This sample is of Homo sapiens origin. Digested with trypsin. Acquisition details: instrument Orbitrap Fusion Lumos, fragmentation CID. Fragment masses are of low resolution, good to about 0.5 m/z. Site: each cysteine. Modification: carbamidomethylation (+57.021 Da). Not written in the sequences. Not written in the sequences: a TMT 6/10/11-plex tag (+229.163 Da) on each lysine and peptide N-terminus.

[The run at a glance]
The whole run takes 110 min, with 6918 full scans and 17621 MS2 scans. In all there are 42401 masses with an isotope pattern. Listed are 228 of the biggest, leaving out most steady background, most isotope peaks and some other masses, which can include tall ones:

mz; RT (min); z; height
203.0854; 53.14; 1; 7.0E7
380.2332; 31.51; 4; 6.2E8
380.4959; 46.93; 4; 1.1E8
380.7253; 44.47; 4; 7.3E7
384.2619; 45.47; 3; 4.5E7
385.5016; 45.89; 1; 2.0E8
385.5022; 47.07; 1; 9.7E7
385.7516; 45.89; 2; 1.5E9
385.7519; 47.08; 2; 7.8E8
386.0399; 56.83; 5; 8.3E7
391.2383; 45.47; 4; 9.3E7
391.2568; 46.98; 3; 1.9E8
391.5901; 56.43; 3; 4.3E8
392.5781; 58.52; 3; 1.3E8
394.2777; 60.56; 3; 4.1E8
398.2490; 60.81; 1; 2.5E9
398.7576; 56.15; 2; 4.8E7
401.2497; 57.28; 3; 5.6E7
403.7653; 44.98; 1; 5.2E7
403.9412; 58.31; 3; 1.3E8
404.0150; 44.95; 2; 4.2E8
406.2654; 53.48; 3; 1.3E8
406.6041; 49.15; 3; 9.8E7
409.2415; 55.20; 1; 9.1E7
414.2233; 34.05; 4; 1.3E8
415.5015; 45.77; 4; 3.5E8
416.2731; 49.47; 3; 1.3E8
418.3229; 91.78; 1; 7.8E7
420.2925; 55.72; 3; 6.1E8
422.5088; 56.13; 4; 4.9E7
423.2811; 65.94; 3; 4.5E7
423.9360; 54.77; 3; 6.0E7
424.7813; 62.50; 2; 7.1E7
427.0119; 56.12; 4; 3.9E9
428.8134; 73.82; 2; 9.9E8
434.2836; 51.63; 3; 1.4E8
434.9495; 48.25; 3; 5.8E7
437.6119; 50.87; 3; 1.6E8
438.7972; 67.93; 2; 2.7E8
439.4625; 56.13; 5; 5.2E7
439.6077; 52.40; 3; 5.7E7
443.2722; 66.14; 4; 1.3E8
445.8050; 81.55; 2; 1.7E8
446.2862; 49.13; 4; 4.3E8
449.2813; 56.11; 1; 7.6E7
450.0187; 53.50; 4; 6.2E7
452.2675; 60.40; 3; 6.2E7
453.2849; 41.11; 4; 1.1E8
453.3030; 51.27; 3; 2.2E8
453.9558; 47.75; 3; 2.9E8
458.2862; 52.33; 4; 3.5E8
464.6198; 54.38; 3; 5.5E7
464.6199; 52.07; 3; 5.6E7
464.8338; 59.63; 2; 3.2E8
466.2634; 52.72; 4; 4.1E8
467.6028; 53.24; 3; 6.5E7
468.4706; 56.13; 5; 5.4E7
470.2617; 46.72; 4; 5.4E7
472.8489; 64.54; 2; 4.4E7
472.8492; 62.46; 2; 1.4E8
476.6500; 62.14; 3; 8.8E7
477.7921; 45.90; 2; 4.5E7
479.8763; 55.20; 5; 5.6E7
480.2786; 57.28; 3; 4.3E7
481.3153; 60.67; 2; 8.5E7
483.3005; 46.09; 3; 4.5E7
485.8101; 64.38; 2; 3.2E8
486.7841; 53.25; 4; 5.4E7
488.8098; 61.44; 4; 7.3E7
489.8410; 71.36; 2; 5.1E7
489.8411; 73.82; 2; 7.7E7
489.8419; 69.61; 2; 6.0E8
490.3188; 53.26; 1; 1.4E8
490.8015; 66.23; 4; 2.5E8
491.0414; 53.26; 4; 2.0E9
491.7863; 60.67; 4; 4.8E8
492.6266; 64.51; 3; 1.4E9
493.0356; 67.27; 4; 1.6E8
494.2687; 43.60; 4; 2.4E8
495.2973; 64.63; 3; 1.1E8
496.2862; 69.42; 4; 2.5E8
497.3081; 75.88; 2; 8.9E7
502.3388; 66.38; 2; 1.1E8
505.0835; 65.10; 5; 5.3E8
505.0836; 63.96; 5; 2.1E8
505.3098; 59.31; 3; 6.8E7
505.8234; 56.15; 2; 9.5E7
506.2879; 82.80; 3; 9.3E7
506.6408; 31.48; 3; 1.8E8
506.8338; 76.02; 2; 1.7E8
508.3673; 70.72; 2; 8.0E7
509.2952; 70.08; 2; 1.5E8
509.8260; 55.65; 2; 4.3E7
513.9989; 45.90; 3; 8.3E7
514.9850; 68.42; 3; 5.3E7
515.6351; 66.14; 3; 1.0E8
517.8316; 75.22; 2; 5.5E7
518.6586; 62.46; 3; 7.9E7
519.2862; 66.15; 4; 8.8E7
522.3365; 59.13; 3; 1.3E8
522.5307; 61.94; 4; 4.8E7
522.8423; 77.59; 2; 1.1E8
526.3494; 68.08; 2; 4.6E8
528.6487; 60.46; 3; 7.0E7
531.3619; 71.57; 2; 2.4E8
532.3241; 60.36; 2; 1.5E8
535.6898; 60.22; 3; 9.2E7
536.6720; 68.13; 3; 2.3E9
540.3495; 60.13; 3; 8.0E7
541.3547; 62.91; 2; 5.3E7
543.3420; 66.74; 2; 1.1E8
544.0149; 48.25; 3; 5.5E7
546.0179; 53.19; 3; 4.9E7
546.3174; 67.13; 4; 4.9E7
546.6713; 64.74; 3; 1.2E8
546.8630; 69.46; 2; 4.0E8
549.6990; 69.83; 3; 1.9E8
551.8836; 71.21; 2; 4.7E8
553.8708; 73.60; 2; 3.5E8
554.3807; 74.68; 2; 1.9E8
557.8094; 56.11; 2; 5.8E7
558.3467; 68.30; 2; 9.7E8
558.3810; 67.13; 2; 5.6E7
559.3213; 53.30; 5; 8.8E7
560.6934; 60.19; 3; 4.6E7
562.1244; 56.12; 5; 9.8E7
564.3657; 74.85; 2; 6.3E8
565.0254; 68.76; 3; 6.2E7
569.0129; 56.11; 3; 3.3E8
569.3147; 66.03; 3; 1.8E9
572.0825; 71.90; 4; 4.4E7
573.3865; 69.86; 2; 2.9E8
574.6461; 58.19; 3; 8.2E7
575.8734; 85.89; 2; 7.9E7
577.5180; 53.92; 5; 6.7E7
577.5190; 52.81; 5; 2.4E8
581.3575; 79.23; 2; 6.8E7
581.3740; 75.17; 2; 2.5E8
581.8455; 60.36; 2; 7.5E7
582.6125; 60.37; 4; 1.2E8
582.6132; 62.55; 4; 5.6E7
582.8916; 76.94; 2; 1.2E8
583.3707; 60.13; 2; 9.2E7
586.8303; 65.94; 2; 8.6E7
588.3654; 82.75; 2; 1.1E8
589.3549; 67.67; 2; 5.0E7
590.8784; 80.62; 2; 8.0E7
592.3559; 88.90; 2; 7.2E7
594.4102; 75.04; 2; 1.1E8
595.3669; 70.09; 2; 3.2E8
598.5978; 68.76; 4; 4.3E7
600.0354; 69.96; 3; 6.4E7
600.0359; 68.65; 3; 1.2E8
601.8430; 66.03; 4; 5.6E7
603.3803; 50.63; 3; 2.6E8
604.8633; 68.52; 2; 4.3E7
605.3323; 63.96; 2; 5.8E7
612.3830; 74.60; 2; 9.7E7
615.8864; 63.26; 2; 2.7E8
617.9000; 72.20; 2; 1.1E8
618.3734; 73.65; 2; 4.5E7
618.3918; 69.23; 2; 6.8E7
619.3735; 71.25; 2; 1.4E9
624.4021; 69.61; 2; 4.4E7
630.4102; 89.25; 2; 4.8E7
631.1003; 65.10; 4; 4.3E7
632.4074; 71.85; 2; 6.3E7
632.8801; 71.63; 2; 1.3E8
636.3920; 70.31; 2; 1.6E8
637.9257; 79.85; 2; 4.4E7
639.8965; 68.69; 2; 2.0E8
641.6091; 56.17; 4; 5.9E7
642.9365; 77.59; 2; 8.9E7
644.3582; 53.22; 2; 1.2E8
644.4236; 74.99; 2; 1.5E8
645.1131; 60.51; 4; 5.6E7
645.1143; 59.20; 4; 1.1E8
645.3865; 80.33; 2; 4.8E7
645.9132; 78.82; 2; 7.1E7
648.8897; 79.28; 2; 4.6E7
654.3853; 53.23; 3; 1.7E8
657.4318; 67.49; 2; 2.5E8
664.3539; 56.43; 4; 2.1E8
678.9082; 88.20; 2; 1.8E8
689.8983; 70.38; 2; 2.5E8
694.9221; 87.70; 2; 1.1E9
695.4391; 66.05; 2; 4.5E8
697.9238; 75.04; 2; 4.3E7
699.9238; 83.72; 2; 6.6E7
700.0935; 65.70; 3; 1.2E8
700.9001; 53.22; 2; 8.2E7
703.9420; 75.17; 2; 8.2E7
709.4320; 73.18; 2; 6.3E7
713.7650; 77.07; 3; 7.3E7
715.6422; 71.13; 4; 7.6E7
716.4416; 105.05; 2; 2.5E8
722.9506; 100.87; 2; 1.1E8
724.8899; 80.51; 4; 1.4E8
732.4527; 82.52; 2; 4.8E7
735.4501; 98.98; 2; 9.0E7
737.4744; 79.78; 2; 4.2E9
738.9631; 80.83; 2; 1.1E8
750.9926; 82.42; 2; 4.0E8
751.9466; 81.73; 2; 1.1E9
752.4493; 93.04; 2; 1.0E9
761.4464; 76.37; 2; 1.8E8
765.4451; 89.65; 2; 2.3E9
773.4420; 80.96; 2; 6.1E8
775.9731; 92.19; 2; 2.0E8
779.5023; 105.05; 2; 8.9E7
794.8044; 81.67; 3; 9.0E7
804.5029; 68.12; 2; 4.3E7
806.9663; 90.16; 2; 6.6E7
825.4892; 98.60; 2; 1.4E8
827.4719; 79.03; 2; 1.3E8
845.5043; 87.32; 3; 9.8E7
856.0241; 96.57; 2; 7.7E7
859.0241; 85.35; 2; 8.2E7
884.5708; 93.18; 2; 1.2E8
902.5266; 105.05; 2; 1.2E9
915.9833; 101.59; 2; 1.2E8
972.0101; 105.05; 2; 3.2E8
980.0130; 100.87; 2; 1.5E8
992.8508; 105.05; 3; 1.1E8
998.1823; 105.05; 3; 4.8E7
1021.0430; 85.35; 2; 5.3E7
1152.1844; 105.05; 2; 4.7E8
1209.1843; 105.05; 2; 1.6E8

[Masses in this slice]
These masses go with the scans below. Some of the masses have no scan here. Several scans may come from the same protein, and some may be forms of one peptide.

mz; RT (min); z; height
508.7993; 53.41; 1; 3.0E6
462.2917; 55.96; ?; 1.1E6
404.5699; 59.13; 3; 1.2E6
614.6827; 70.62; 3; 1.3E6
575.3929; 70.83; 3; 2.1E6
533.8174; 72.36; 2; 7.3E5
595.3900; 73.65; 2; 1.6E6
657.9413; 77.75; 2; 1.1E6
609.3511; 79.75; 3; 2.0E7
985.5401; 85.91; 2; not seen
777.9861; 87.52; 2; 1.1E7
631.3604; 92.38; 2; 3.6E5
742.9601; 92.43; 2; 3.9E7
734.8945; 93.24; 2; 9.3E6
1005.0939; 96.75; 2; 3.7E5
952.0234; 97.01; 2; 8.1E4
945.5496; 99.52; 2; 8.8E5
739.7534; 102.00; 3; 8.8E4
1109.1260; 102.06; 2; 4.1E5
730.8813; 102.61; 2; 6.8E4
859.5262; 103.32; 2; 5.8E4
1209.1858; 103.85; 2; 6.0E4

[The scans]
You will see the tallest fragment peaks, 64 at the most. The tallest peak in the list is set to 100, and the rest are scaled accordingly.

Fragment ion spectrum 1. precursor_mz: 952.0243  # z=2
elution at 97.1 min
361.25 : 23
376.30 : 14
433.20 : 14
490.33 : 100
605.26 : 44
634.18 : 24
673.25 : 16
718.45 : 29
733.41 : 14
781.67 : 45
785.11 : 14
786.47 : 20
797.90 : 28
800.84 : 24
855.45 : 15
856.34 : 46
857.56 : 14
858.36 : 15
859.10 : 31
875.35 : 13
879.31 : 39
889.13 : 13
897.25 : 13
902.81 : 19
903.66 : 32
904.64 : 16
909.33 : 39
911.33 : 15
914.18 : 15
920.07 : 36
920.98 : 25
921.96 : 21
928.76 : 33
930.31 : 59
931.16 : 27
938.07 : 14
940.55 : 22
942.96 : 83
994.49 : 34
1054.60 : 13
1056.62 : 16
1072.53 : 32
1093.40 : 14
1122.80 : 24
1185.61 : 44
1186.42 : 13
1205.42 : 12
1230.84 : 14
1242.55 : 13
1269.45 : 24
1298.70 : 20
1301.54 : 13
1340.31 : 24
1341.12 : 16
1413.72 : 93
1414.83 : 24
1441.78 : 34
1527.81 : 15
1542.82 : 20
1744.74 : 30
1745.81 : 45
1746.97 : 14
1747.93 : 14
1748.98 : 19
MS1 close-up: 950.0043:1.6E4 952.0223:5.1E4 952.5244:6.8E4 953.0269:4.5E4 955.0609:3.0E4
Putative IDs:
1. MTTAFQYIIDNK, probability 0.99
Peak assignments: 361.25 -> b1 | 376.30 -> y1 | 490.33 -> y2 | 605.26 -> y3 | 718.45 -> y4 | 909.33 -> b6 | 942.96 -> p-H2O^2 | 994.49 -> y6 | 1054.60 -> b7-H2O | 1072.53 -> b7 | 1185.61 -> b8 | 1186.42 -> b8 iso1 | 1298.70 -> b9 | 1413.72 -> b10 | 1414.83 -> b10 iso1 | 1441.78 -> y10 | 1527.81 -> b11 | 1542.82 -> y11

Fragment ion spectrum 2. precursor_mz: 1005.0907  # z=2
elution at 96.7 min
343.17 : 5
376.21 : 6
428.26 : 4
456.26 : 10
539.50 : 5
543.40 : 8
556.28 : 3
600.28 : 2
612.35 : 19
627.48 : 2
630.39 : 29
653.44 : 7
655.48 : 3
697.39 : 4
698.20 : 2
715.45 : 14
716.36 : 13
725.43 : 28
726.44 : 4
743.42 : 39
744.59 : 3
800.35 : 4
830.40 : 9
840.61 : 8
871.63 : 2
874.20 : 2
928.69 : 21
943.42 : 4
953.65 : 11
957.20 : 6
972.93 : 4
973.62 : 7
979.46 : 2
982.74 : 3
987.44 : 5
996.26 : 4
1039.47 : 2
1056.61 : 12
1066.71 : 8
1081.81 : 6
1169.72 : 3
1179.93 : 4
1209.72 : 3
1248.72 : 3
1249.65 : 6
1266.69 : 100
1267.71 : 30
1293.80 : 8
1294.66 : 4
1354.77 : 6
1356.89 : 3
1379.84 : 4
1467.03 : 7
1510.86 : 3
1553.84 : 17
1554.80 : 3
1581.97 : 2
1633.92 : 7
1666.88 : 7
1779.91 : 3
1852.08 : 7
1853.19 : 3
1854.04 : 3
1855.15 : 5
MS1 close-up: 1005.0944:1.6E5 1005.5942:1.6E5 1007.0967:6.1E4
Putative IDs:
1. LISSIPLQGAFNYK, probability 0.99
Peak assignments: 343.17 -> b1 | 376.21 -> y1 | 428.26 -> a2 | 456.26 -> b2 | 539.50 -> y2 | 543.40 -> b3 | 612.35 -> b4-H2O | 630.39 -> b4 | 653.44 -> y3 | 715.45 -> a5 | 725.43 -> b5-H2O | 743.42 -> b5 | 744.59 -> b5 iso1 | 800.35 -> y4 | 840.61 -> b6 | 871.63 -> y5 | 928.69 -> y6 | 953.65 -> b7 | 996.26 -> p-H2O^2 | 1039.47 -> y7-NH3 | 1056.61 -> y7 | 1081.81 -> b8 | 1169.72 -> y8 | 1209.72 -> b10 | 1248.72 -> y9-H2O | 1249.65 -> y9-NH3 | 1266.69 -> y9 | 1267.71 -> y9 iso1 | 1356.89 -> b11 | 1379.84 -> y10 | 1553.84 -> y12 | 1554.80 -> y12 iso1 | 1633.92 -> b13 | 1666.88 -> y13

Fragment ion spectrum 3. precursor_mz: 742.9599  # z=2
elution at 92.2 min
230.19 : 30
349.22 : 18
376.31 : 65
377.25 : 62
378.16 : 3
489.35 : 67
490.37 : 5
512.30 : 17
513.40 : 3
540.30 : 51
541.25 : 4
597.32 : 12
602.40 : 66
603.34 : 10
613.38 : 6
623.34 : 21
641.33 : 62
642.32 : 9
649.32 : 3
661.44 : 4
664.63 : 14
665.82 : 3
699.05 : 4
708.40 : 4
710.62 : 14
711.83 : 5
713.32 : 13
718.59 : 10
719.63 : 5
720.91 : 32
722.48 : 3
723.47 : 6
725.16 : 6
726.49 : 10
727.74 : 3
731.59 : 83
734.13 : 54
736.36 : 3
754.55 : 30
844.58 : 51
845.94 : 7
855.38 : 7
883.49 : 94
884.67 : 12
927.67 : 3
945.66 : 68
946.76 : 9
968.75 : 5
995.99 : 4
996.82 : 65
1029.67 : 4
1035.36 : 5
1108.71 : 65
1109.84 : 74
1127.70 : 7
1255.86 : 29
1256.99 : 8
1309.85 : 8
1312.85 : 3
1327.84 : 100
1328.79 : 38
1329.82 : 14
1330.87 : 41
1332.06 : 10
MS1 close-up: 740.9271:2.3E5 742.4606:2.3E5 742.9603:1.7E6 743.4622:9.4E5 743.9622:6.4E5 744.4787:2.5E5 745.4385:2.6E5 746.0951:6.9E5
Putative IDs:
1. FYTIEILK, probability 0.99
Peak assignments: 349.22 -> a1 | 376.31 -> y1 | 489.35 -> y2 | 490.37 -> y2 iso1 | 512.30 -> a2 | 540.30 -> b2 | 541.25 -> b2 iso1 | 602.40 -> y3 | 603.34 -> y3 iso1 | 613.38 -> a3 | 623.34 -> b3-H2O | 641.33 -> b3 | 642.32 -> b3 iso1 | 726.49 -> a4 | 731.59 -> y4 | 734.13 -> p-H2O^2 | 736.36 -> b4-H2O | 754.55 -> b4 | 844.58 -> y5 | 883.49 -> b5 | 884.67 -> b5 iso1 | 927.67 -> y6-H2O | 945.66 -> y6 | 946.76 -> y6 iso1 | 1108.71 -> y7

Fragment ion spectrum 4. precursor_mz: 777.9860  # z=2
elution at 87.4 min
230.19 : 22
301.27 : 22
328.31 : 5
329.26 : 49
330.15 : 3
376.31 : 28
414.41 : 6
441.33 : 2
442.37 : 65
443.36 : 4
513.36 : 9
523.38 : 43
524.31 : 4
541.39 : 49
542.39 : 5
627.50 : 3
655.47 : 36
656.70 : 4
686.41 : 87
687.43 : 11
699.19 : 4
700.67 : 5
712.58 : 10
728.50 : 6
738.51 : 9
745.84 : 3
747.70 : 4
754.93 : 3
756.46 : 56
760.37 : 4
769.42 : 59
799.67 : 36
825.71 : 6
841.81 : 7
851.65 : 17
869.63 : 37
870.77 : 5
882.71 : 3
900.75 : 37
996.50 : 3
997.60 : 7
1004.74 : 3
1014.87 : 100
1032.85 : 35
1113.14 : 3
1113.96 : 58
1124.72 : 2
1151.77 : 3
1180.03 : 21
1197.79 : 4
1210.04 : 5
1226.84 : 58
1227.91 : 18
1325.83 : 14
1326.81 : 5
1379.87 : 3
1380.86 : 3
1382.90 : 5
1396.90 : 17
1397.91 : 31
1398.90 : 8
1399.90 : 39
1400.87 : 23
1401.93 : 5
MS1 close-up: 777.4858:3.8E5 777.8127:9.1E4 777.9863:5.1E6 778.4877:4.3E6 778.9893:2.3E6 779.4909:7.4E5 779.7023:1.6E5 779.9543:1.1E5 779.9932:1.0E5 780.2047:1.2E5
Putative IDs:
1. VLVNTIYFK, probability 0.99
Peak assignments: 301.27 -> a1 | 329.26 -> b1 | 376.31 -> y1 | 414.41 -> a2 | 442.37 -> b2 | 443.36 -> b2 iso1 | 513.36 -> a3 | 523.38 -> y2 | 524.31 -> y2 iso1 | 541.39 -> b3 | 542.39 -> b3 iso1 | 627.50 -> a4 | 655.47 -> b4 | 686.41 -> y3 | 687.43 -> y3 iso1 | 728.50 -> a5 | 738.51 -> b5-H2O | 756.46 -> b5 | 769.42 -> p-H2O^2 | 799.67 -> y4 | 851.65 -> b6-H2O | 869.63 -> b6 | 870.77 -> b6 iso1 | 882.71 -> y5-H2O | 900.75 -> y5 | 996.50 -> y6-H2O | 997.60 -> y6-NH3 | 1004.74 -> a7 | 1014.87 -> y6 | 1032.85 -> b7 | 1113.96 -> y7 | 1151.77 -> a8 | 1180.03 -> b8 | 1226.84 -> y8 | 1227.91 -> y8 iso1

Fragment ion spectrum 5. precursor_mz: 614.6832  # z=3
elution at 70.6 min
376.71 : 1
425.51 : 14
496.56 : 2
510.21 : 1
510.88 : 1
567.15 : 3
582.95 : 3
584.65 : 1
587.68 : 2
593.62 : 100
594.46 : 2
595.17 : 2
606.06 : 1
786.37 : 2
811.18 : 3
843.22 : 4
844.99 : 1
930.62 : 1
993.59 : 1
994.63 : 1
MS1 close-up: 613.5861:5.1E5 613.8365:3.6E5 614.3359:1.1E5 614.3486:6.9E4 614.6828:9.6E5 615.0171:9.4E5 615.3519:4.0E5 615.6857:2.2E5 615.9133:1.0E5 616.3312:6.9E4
Putative IDs:
1. KFDGILGM[Oxidation]AYPR, probability 0.75
Peak assignments: 425.51 -> b3^2 | 567.15 -> b6^2 | 595.17 -> b7^2 | 993.59 -> y9

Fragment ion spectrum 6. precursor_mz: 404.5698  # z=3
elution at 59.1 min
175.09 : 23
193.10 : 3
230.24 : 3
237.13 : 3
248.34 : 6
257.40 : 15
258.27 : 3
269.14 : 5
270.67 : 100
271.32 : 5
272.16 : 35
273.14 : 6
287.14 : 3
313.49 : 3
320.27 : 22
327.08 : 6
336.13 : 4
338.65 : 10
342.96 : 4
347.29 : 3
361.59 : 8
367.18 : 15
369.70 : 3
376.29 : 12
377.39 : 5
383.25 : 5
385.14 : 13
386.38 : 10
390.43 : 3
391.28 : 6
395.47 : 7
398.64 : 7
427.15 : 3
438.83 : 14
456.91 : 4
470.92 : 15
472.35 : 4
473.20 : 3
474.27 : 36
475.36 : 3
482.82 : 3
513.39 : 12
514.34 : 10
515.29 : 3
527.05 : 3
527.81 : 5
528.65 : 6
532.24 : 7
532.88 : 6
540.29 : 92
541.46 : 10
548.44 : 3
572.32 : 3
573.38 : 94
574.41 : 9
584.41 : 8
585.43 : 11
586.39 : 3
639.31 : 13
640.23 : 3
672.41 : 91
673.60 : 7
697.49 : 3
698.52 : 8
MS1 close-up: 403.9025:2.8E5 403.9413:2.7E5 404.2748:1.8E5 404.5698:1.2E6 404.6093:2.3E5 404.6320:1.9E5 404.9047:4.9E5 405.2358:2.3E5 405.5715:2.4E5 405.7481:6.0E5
Putative IDs:
1. MLVVHMPR, probability 0.99
Peak assignments: 175.09 -> y1 | 270.67 -> y4^2 | 272.16 -> y2 | 320.27 -> y5^2 | 369.70 -> y6^2 | 385.14 -> y3-H2O | 470.92 -> b6^2 | 474.27 -> b2 | 475.36 -> b2 iso1 | 540.29 -> y4 | 541.46 -> y4 iso1 | 573.38 -> b3 | 574.41 -> b3 iso1 | 639.31 -> y5 | 640.23 -> y5 iso1 | 672.41 -> b4 | 673.60 -> b4 iso1

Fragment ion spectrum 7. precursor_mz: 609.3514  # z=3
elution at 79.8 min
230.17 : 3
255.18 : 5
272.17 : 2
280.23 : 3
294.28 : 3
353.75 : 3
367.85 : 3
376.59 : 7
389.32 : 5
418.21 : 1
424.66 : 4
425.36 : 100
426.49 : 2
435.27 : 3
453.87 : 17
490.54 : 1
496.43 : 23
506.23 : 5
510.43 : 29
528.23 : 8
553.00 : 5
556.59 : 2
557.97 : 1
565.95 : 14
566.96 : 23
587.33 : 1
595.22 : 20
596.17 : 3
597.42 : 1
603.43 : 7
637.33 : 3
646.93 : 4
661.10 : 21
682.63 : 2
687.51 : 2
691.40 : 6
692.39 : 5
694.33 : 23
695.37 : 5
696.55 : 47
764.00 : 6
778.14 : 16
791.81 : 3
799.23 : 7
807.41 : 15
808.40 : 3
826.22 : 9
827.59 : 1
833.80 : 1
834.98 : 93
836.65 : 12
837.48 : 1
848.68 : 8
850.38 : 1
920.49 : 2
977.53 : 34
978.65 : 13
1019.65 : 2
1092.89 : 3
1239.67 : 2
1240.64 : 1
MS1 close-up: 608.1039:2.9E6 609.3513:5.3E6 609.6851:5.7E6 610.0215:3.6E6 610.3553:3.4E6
Putative IDs:
1. KFDGILGMAYPR, probability 0.99
Peak assignments: 255.18 -> y2-NH3 | 272.17 -> y2 | 294.28 -> b1^2 | 367.85 -> b2^2 | 425.36 -> b3^2 | 435.27 -> y3 | 453.87 -> b4^2 | 506.23 -> y4 | 510.43 -> b5^2 | 566.96 -> b6^2 | 595.22 -> b7^2 | 603.43 -> p-H2O^3 | 637.33 -> y5 | 661.10 -> b8^2 | 694.33 -> y6 | 695.37 -> y6 iso1 | 696.55 -> b9^2 | 778.14 -> b10^2 | 807.41 -> y7 | 808.40 -> y7 iso1 | 826.22 -> b11^2 | 920.49 -> y8 | 977.53 -> y9 | 978.65 -> y9 iso1 | 1019.65 -> b5 | 1239.67 -> y11 | 1240.64 -> y11 iso1

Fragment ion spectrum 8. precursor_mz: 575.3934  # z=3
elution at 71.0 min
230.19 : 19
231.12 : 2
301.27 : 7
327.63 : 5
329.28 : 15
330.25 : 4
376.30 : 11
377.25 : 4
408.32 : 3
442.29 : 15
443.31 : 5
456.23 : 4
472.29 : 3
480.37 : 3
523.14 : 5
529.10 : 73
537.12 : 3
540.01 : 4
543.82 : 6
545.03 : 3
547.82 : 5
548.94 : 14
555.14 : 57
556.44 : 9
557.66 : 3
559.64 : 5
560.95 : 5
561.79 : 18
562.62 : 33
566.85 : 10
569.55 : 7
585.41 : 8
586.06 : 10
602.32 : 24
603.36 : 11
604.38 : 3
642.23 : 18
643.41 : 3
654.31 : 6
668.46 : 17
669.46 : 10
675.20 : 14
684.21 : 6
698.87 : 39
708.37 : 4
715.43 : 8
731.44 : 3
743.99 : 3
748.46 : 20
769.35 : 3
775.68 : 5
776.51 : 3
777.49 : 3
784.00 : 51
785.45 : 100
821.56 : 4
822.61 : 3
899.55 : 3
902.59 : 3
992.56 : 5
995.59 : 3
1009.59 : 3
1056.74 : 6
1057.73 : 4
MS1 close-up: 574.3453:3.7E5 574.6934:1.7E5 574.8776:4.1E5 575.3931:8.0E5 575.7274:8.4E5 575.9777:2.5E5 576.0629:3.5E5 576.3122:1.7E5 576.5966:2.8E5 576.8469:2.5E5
Putative IDs:
1. VLILPKPEK, probability 0.99
Peak assignments: 301.27 -> a1 | 329.28 -> b1 | 376.30 -> y1 | 442.29 -> b2 | 443.31 -> b2 iso1 | 480.37 -> y4^2 | 529.10 -> y5^2 | 561.79 -> b6^2 | 602.32 -> y3 | 603.36 -> y3 iso1 | 642.23 -> y7^2 | 668.46 -> b4 | 669.46 -> b4 iso1 | 675.20 -> b8^2 | 698.87 -> y8^2 | 1056.74 -> y5 | 1057.73 -> y5 iso1

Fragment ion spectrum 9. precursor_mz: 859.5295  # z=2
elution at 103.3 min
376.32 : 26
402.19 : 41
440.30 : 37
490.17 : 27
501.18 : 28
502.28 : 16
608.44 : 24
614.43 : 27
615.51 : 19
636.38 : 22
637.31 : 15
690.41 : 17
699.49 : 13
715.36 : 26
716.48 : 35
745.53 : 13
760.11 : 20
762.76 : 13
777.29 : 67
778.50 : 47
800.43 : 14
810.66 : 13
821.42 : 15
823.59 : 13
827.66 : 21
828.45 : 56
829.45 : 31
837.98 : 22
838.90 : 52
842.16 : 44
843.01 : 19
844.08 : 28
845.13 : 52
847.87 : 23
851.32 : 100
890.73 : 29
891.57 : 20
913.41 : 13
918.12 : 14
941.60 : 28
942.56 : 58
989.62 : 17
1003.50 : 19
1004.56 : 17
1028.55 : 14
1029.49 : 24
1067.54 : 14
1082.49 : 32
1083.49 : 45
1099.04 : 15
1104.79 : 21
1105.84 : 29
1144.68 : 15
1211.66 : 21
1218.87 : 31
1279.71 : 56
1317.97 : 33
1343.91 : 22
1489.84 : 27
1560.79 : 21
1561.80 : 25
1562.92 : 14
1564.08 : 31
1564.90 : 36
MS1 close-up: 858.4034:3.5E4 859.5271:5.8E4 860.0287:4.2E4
Putative IDs:
1. GDVLTLLSSINK, probability 0.99
Peak assignments: 376.32 -> y1 | 402.19 -> b2 | 490.17 -> y2 | 501.18 -> b3 | 614.43 -> b4 | 690.41 -> y4 | 715.36 -> b5 | 716.48 -> y11^2 | 777.29 -> y5 | 828.45 -> b6 | 829.45 -> b6 iso1 | 851.32 -> p-NH3^2 | 890.73 -> y6 | 891.57 -> y6 iso1 | 941.60 -> b7 | 1003.50 -> y7 | 1028.55 -> b8 | 1104.79 -> y8

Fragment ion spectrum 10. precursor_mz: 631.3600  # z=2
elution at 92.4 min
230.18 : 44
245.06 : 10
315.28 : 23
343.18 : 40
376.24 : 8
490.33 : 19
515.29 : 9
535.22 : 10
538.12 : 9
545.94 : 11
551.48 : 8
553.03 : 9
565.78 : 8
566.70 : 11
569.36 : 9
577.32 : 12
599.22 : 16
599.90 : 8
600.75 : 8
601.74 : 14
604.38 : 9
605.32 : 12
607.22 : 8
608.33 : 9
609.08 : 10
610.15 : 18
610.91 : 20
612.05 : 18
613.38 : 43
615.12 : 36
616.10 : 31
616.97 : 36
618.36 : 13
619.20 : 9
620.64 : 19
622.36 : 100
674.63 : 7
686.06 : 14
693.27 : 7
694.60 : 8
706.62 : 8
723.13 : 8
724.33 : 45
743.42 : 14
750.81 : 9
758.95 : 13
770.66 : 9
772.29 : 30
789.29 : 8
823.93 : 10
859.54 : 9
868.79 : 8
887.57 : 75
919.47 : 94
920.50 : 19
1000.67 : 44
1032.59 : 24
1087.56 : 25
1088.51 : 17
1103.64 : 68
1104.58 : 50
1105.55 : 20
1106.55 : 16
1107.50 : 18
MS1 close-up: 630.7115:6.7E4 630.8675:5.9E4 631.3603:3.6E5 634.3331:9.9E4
Putative IDs:
1. IFSFYLSR, probability 0.99
Peak assignments: 245.06 -> y2-NH3 | 315.28 -> a1 | 343.18 -> b1 | 490.33 -> b2 | 538.12 -> y4 | 577.32 -> b3 | 622.36 -> p-H2O^2 | 706.62 -> b4-H2O | 724.33 -> b4 | 772.29 -> y6 | 887.57 -> b5 | 919.47 -> y7 | 920.50 -> y7 iso1 | 1000.67 -> b6 | 1087.56 -> b7 | 1088.51 -> b7 iso1

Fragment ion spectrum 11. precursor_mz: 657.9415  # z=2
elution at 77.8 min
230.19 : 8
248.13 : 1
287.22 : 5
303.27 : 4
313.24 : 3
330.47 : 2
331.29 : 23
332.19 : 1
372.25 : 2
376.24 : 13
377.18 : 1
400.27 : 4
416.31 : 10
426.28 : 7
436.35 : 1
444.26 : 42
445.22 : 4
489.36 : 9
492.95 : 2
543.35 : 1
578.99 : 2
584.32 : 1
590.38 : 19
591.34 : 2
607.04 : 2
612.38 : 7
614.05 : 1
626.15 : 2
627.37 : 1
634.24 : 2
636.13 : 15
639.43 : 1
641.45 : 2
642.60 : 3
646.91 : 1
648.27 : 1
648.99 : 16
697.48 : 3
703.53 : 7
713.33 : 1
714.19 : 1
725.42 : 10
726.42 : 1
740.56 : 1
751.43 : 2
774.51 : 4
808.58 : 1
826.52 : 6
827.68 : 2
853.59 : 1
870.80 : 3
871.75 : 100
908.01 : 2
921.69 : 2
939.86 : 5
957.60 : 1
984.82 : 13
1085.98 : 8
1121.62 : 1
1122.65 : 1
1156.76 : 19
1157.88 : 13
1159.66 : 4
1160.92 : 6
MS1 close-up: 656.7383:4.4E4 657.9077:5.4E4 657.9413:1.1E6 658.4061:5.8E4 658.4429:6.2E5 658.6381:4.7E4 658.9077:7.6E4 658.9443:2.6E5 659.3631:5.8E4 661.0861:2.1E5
Putative IDs:
1. TLPAITLK, probability 0.99
Peak assignments: 303.27 -> a1 | 331.29 -> b1 | 376.24 -> y1 | 377.18 -> y1 iso1 | 416.31 -> a2 | 426.28 -> b2-H2O | 444.26 -> b2 | 445.22 -> b2 iso1 | 489.36 -> y2 | 492.95 -> y7^2 | 590.38 -> y3 | 591.34 -> y3 iso1 | 612.38 -> b4 | 648.99 -> p-H2O^2 | 697.48 -> a5 | 703.53 -> y4 | 725.42 -> b5 | 726.42 -> b5 iso1 | 774.51 -> y5 | 826.52 -> b6 | 827.68 -> b6 iso1 | 871.75 -> y6 | 921.69 -> b7-H2O | 984.82 -> y7

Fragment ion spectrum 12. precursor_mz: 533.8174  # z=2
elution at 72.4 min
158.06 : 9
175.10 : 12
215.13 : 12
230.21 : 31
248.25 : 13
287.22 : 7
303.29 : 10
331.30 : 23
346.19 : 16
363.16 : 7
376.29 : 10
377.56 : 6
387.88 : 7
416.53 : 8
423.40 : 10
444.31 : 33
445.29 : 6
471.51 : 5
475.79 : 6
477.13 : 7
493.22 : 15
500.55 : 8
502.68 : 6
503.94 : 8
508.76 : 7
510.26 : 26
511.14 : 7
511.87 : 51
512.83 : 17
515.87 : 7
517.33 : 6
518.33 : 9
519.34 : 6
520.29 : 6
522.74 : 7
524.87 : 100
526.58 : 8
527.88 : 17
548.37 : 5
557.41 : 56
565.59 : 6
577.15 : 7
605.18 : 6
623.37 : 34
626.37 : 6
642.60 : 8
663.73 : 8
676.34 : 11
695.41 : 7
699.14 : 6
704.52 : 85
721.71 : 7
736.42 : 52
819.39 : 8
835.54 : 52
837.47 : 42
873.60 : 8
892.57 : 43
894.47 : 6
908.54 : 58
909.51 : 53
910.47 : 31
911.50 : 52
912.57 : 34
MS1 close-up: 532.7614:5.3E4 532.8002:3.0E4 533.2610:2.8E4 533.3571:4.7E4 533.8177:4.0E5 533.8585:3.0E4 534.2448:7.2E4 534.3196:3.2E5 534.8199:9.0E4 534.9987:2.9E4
Putative IDs:
1. TIIFMGR, probability 0.99
Peak assignments: 158.06 -> y1-NH3 | 175.10 -> y1 | 215.13 -> y2-NH3 | 303.29 -> a1 | 331.30 -> b1 | 346.19 -> y3-NH3 | 363.16 -> y3 | 444.31 -> b2 | 445.29 -> b2 iso1 | 493.22 -> y4-NH3 | 510.26 -> y4 | 511.14 -> y4 iso1 | 524.87 -> p-H2O^2 | 557.41 -> b3 | 623.37 -> y5 | 704.52 -> b4 | 736.42 -> y6 | 835.54 -> b5 | 892.57 -> b6

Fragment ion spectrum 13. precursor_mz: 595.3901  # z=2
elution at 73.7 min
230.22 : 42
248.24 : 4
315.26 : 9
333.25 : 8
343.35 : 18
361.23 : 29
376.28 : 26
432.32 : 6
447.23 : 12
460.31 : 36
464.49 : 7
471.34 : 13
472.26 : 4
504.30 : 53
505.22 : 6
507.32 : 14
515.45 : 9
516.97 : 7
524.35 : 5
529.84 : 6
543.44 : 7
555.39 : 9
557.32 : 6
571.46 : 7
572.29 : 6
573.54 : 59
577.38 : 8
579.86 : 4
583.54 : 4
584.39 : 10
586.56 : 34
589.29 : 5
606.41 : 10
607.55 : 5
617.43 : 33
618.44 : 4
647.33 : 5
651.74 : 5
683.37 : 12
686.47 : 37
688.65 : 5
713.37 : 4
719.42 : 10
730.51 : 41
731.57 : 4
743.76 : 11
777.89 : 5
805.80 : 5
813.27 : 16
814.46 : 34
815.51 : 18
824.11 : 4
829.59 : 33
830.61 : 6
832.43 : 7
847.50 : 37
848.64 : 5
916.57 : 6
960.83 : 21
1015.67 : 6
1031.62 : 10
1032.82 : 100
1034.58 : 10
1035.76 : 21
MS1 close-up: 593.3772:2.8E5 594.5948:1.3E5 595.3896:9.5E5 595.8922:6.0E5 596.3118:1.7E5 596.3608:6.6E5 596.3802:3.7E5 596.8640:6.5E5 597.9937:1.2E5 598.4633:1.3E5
Putative IDs:
1. MVLLGAK, probability 0.99
Peak assignments: 333.25 -> a1 | 361.23 -> b1 | 376.28 -> y1 | 432.32 -> a2 | 447.23 -> y2 | 460.31 -> b2 | 504.30 -> y3 | 505.22 -> y3 iso1 | 555.39 -> b3-H2O | 573.54 -> b3 | 586.56 -> p-H2O^2 | 617.43 -> y4 | 618.44 -> y4 iso1 | 686.47 -> b4 | 730.51 -> y5 | 731.57 -> y5 iso1 | 814.46 -> b6 | 815.51 -> b6 iso1 | 829.59 -> y6 | 830.61 -> y6 iso1

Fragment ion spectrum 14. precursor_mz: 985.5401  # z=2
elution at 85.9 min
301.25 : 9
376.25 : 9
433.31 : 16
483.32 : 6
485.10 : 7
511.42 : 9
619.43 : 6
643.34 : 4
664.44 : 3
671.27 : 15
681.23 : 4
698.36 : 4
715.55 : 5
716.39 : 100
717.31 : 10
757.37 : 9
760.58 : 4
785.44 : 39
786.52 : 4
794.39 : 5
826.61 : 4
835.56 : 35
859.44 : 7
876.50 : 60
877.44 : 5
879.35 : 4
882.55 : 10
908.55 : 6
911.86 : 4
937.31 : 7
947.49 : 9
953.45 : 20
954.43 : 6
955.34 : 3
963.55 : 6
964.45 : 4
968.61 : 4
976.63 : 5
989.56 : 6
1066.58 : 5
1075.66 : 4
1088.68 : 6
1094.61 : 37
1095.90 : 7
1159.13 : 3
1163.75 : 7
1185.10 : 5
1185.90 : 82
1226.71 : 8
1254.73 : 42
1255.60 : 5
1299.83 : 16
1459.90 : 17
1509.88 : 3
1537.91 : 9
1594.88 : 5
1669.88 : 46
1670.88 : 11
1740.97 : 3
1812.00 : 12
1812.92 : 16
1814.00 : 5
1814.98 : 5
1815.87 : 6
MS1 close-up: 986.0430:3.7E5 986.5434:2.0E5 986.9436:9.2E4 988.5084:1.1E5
Putative IDs:
1. APICNPVLCPWGK, probability 0.99
Peak assignments: 301.25 -> b1 | 376.25 -> y1 | 433.31 -> y2 | 483.32 -> a3 | 511.42 -> b3 | 619.43 -> y3 | 643.34 -> a4 | 671.27 -> b4 | 698.36 -> y4-H2O | 716.39 -> y4 | 717.31 -> y4 iso1 | 757.37 -> a5 | 785.44 -> b5 | 786.52 -> b5 iso1 | 835.56 -> y12^2 | 859.44 -> y5-NH3 | 876.50 -> y5 | 877.44 -> y5 iso1 | 882.55 -> b6 | 963.55 -> b7-H2O | 964.45 -> b7-H2O iso1 | 976.63 -> p-H2O^2 | 989.56 -> y6 | 1066.58 -> a8 | 1088.68 -> y7 | 1094.61 -> b8 | 1185.90 -> y8 | 1226.71 -> a9 | 1254.73 -> b9 | 1255.60 -> b9 iso1 | 1299.83 -> y9 | 1459.90 -> y10 | 1509.88 -> a11 | 1537.91 -> b11 | 1594.88 -> b12 | 1669.88 -> y12 | 1670.88 -> y12 iso1

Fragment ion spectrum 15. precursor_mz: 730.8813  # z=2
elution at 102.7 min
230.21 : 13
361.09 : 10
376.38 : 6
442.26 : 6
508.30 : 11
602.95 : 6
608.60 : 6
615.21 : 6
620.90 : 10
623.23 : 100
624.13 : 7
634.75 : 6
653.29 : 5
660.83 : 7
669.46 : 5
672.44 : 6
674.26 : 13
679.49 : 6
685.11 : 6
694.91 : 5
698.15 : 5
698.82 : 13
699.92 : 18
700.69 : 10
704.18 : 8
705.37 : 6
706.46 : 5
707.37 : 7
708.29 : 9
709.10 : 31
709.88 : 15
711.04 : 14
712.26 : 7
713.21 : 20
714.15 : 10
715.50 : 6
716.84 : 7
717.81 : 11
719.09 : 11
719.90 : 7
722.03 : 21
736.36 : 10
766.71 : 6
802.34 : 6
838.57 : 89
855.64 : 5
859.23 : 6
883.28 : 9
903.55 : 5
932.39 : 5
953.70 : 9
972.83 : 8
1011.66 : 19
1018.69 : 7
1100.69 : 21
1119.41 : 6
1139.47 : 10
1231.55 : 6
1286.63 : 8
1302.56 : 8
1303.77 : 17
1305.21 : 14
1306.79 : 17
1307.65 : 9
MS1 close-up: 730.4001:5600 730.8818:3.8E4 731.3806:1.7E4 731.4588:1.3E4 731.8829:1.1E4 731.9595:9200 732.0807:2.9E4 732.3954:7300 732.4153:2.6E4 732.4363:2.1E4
Putative IDs:
1. MFDLFQQFR, probability 0.99
Peak assignments: 361.09 -> b1 | 508.30 -> b2 | 623.23 -> b3 | 624.13 -> b3 iso1 | 707.37 -> y5-H2O | 708.29 -> y5-NH3 or a4 | 722.03 -> p-H2O^2 | 736.36 -> b4 | 838.57 -> y6 | 883.28 -> b5 | 953.70 -> y7 | 1011.66 -> b6 | 1100.69 -> y8 | 1139.47 -> b7 | 1286.63 -> b8

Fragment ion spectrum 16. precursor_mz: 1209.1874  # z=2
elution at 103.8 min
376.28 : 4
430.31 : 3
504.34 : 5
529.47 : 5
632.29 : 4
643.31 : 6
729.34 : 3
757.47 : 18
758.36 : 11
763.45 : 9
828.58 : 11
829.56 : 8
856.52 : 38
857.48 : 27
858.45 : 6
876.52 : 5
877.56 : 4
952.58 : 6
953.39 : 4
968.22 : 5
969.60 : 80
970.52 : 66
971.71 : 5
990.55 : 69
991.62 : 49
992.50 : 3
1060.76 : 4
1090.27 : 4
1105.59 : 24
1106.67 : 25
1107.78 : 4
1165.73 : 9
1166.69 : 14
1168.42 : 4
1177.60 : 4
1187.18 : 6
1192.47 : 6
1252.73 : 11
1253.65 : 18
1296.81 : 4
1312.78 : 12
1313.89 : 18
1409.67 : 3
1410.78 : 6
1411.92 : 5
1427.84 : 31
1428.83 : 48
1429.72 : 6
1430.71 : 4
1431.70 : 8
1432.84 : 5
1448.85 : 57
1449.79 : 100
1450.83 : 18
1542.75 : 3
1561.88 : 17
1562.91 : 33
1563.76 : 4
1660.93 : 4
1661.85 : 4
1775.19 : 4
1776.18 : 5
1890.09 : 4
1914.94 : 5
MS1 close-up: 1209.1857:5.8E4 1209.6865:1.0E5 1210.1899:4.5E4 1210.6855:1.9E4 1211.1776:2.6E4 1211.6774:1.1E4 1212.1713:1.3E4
Putative IDs:
1. ISVNNVLPVFDNLMQQK, probability 0.99
Peak assignments: 376.28 -> y1 | 430.31 -> b2 | 504.34 -> y2 | 529.47 -> b3 | 632.29 -> y3 | 643.31 -> b4 | 757.47 -> b5 | 758.36 -> b5 iso1 | 763.45 -> y4 | 828.58 -> a6 | 856.52 -> b6 | 857.48 -> b6 iso1 | 876.52 -> y5 | 952.58 -> b7-NH3 | 953.39 -> b7-NH3 iso1 | 969.60 -> b7 | 990.55 -> y6 | 991.62 -> y6 iso1 | 1105.59 -> y7 | 1165.73 -> b9 | 1252.73 -> y8 | 1312.78 -> b10 | 1409.67 -> b11-H2O | 1410.78 -> b11-NH3 | 1411.92 -> b11-NH3 iso1 | 1427.84 -> b11 | 1431.70 -> y10-NH3 | 1432.84 -> y10-NH3 iso1 | 1448.85 -> y10 | 1561.88 -> y11 | 1660.93 -> y12 | 1661.85 -> y12 iso1

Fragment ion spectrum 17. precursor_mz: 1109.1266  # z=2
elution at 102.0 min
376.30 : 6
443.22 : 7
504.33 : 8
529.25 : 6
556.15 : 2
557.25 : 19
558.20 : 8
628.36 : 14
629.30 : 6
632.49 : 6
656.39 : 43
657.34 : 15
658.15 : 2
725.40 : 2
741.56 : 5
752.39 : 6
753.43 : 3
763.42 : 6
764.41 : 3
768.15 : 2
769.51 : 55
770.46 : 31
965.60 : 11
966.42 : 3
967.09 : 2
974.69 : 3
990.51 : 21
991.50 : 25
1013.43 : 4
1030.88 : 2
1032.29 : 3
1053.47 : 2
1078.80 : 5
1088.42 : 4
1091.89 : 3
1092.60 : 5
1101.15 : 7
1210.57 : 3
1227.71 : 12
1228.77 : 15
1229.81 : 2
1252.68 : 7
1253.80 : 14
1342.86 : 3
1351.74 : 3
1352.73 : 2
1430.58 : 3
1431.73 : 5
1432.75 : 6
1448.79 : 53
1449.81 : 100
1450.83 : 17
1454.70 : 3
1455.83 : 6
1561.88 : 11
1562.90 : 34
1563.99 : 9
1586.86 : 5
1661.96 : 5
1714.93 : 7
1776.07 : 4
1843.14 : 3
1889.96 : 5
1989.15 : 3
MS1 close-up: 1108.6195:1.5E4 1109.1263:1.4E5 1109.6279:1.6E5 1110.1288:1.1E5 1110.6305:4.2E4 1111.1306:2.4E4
Against scan 16, this peptide measures about 200.12 Da lighter. The peaks in common include that scan's y1, y2, y3, y4, y6, y8, y10 and y11. Shifted by that mass: scan 16's b4 to 443.22 (b2 here), b5 to 557.25 (b3 here), b6 to 656.39 (b4 here), b7 to 769.51 (b5 here), b9 to 965.60 (b7 here).
Putative IDs:
1. VNNVLPVFDNLMQQK, probability 0.99
Peak assignments: 376.30 -> y1 | 443.22 -> b2 | 504.33 -> y2 | 529.25 -> a3 | 557.25 -> b3 | 558.20 -> b3 iso1 | 628.36 -> a4 | 632.49 -> y3 | 656.39 -> b4 | 657.34 -> b4 iso1 | 741.56 -> a5 | 752.39 -> b5-NH3 | 753.43 -> b5-NH3 iso1 | 763.42 -> y4 | 764.41 -> y4 iso1 | 769.51 -> b5 | 770.46 -> b5 iso1 | 965.60 -> b7 | 966.42 -> b7 iso1 | 990.51 -> y6 | 1210.57 -> b9-NH3 | 1227.71 -> b9 | 1252.68 -> y8 | 1351.74 -> y9 | 1352.73 -> y9 iso1 | 1431.73 -> y10-NH3 | 1448.79 -> y10 | 1454.70 -> b11 | 1561.88 -> y11

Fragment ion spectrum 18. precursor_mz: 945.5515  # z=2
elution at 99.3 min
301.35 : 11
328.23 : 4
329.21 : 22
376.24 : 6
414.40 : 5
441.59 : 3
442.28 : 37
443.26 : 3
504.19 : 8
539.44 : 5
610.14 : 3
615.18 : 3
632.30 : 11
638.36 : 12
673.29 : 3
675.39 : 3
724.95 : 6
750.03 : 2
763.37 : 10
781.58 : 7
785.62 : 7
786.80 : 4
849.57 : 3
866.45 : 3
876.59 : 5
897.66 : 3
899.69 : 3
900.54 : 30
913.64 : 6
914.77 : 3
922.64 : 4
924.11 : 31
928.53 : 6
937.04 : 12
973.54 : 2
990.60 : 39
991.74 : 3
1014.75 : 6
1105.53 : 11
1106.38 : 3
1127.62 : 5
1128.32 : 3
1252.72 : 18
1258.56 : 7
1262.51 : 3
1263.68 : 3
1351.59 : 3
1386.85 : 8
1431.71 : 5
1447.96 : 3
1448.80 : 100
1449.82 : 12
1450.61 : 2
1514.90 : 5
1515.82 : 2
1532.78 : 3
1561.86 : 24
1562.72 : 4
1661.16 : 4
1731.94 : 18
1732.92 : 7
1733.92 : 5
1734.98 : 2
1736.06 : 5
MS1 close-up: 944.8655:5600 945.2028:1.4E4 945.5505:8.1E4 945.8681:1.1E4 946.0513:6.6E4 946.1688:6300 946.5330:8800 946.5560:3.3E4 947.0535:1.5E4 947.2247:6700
Compared with scan 17, the neutral mass is about 327.15 Da lighter. Shared peaks include that scan's y2, y3, y4, y6, y8, y9, y10 and y11. Shifted by that mass: scan 17's b4 to 329.21 (b1 here), b5 to 442.28 (b2 here), b7 to 638.36 (b4 here), b9 to 900.54 (b6 here), b11 to 1127.62 (b8 here).
Putative IDs:
1. VLPVFDNLMQQK, probability 0.99
Peak assignments: 301.35 -> a1 | 329.21 -> b1 | 376.24 -> y1 | 414.40 -> a2 | 442.28 -> b2 | 443.26 -> b2 iso1 | 504.19 -> y2 | 539.44 -> b3 | 632.30 -> y3 | 638.36 -> b4 | 724.95 -> y10^2 | 763.37 -> y4 | 781.58 -> y11^2 | 785.62 -> b5 | 786.80 -> b5 iso1 | 876.59 -> y5 | 900.54 -> b6 | 973.54 -> y6-NH3 | 990.60 -> y6 | 991.74 -> y6 iso1 | 1014.75 -> b7 | 1105.53 -> y7 | 1106.38 -> y7 iso1 | 1127.62 -> b8 | 1252.72 -> y8 | 1258.56 -> b9 | 1351.59 -> y9 | 1386.85 -> b10 | 1431.71 -> y10-NH3 | 1448.80 -> y10 | 1449.82 -> y10 iso1 | 1514.90 -> b11 | 1515.82 -> b11 iso1 | 1561.86 -> y11 | 1562.72 -> y11 iso1

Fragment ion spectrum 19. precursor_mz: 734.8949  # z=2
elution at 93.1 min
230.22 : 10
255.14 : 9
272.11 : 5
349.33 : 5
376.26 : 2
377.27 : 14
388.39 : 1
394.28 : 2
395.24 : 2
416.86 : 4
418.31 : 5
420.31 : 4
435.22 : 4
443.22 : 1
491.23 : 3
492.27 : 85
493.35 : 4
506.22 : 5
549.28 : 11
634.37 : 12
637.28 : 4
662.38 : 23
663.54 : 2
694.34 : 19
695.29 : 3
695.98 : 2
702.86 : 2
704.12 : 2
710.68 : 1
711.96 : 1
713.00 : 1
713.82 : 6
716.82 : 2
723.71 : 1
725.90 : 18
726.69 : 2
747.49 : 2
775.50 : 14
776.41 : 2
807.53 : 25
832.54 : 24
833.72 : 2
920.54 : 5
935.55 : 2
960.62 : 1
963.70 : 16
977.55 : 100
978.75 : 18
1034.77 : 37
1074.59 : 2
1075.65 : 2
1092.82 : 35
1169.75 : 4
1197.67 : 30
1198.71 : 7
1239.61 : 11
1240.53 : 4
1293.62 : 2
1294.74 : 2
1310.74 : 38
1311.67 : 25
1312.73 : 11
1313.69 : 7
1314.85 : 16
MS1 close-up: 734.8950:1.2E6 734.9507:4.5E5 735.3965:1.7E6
Against scan 7, the neutral mass is about 357.26 Da lighter. Recurring here: that scan's y2, y3, y4, y5, y6, y7, y8 and y9. Moved by the same mass: that scan's b5 to 662.38 (b4 here).
Putative IDs:
1. FDGILGMAYPR, probability 0.99
Peak assignments: 255.14 -> y2-NH3 | 272.11 -> y2 | 349.33 -> a1 | 377.27 -> b1 | 418.31 -> y3-NH3 | 435.22 -> y3 | 492.27 -> b2 | 493.35 -> b2 iso1 | 506.22 -> y4 | 549.28 -> b3 | 634.37 -> a4 | 637.28 -> y5 | 662.38 -> b4 | 663.54 -> b4 iso1 | 694.34 -> y6 | 695.29 -> y6 iso1 | 725.90 -> p-H2O^2 | 775.50 -> b5 | 776.41 -> b5 iso1 | 807.53 -> y7 | 832.54 -> b6 | 833.72 -> b6 iso1 | 920.54 -> y8 | 935.55 -> a7 | 963.70 -> b7 | 977.55 -> y9 | 1034.77 -> b8 | 1074.59 -> y10-H2O | 1075.65 -> y10-NH3 | 1092.82 -> y10 | 1169.75 -> a9 | 1197.67 -> b9 | 1198.71 -> b9 iso1 | 1294.74 -> b10

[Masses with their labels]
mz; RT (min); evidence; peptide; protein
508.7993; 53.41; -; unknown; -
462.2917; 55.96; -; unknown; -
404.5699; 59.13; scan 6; MLVVHMPR; SERPINC1
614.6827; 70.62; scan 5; KFDGILGM[Oxidation]AYPR (uncertain); CTSD, if the peptide is right
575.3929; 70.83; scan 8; VLILPKPEK; SERPINC1
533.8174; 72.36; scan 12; TIIFMGR; SERPINC1 (or a close relative)
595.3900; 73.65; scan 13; MVLLGAK; SERPINB3 (or a close relative)
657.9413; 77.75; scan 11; TLPAITLK; CTSD
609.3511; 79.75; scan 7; KFDGILGMAYPR; CTSD
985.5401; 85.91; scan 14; APICNPVLCPWGK; ESD
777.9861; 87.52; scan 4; VLVNTIYFK; SERPINC1
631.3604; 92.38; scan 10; IFSFYLSR; CTSD
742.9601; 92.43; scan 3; FYTIEILK; PIP
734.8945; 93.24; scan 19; FDGILGMAYPR; CTSD
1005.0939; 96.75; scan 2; LISSIPLQGAFNYK; PIP
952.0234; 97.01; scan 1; MTTAFQYIIDNK; CTSS
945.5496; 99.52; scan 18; VLPVFDNLMQQK; CTSD
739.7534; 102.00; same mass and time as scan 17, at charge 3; VNNVLPVFDNLMQQK; CTSD
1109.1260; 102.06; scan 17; VNNVLPVFDNLMQQK; CTSD
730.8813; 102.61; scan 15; MFDLFQQFR; SERPINB3 (or a close relative)
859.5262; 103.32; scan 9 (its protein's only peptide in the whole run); GDVLTLLSSINK; SPTA1 (rests on one peptide)
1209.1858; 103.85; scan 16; ISVNNVLPVFDNLMQQK; CTSD

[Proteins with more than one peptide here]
- Scans 2 and 3: 2 peptides of Prolactin-inducible protein (PIP, P12273). These scans cover residues 72-85 and 137-144 of its 146 residues.
- Scans 4, 6, 8 and 12: 4 peptides of Antithrombin-III (SERPINC1, P01008). These scans cover residues 246-254, 314-322, 347-354 and 451-457 of its 464 residues. 1 of the peptides could also come from a close relative.
- Scans 7, 10, 11, 16, 17, 18 and 19: 7 peptides of Cathepsin D (CTSD, P07339). These scans cover residues 194-222, 228-235 and 334-341 of its 412 residues. Scan 5 may belong here too.
- Scans 13 and 15: 2 peptides of Serpin B3 (SERPINB3, P29508). These scans cover residues 12-20 and 40-46 of its 390 residues. Each could also come from a close relative.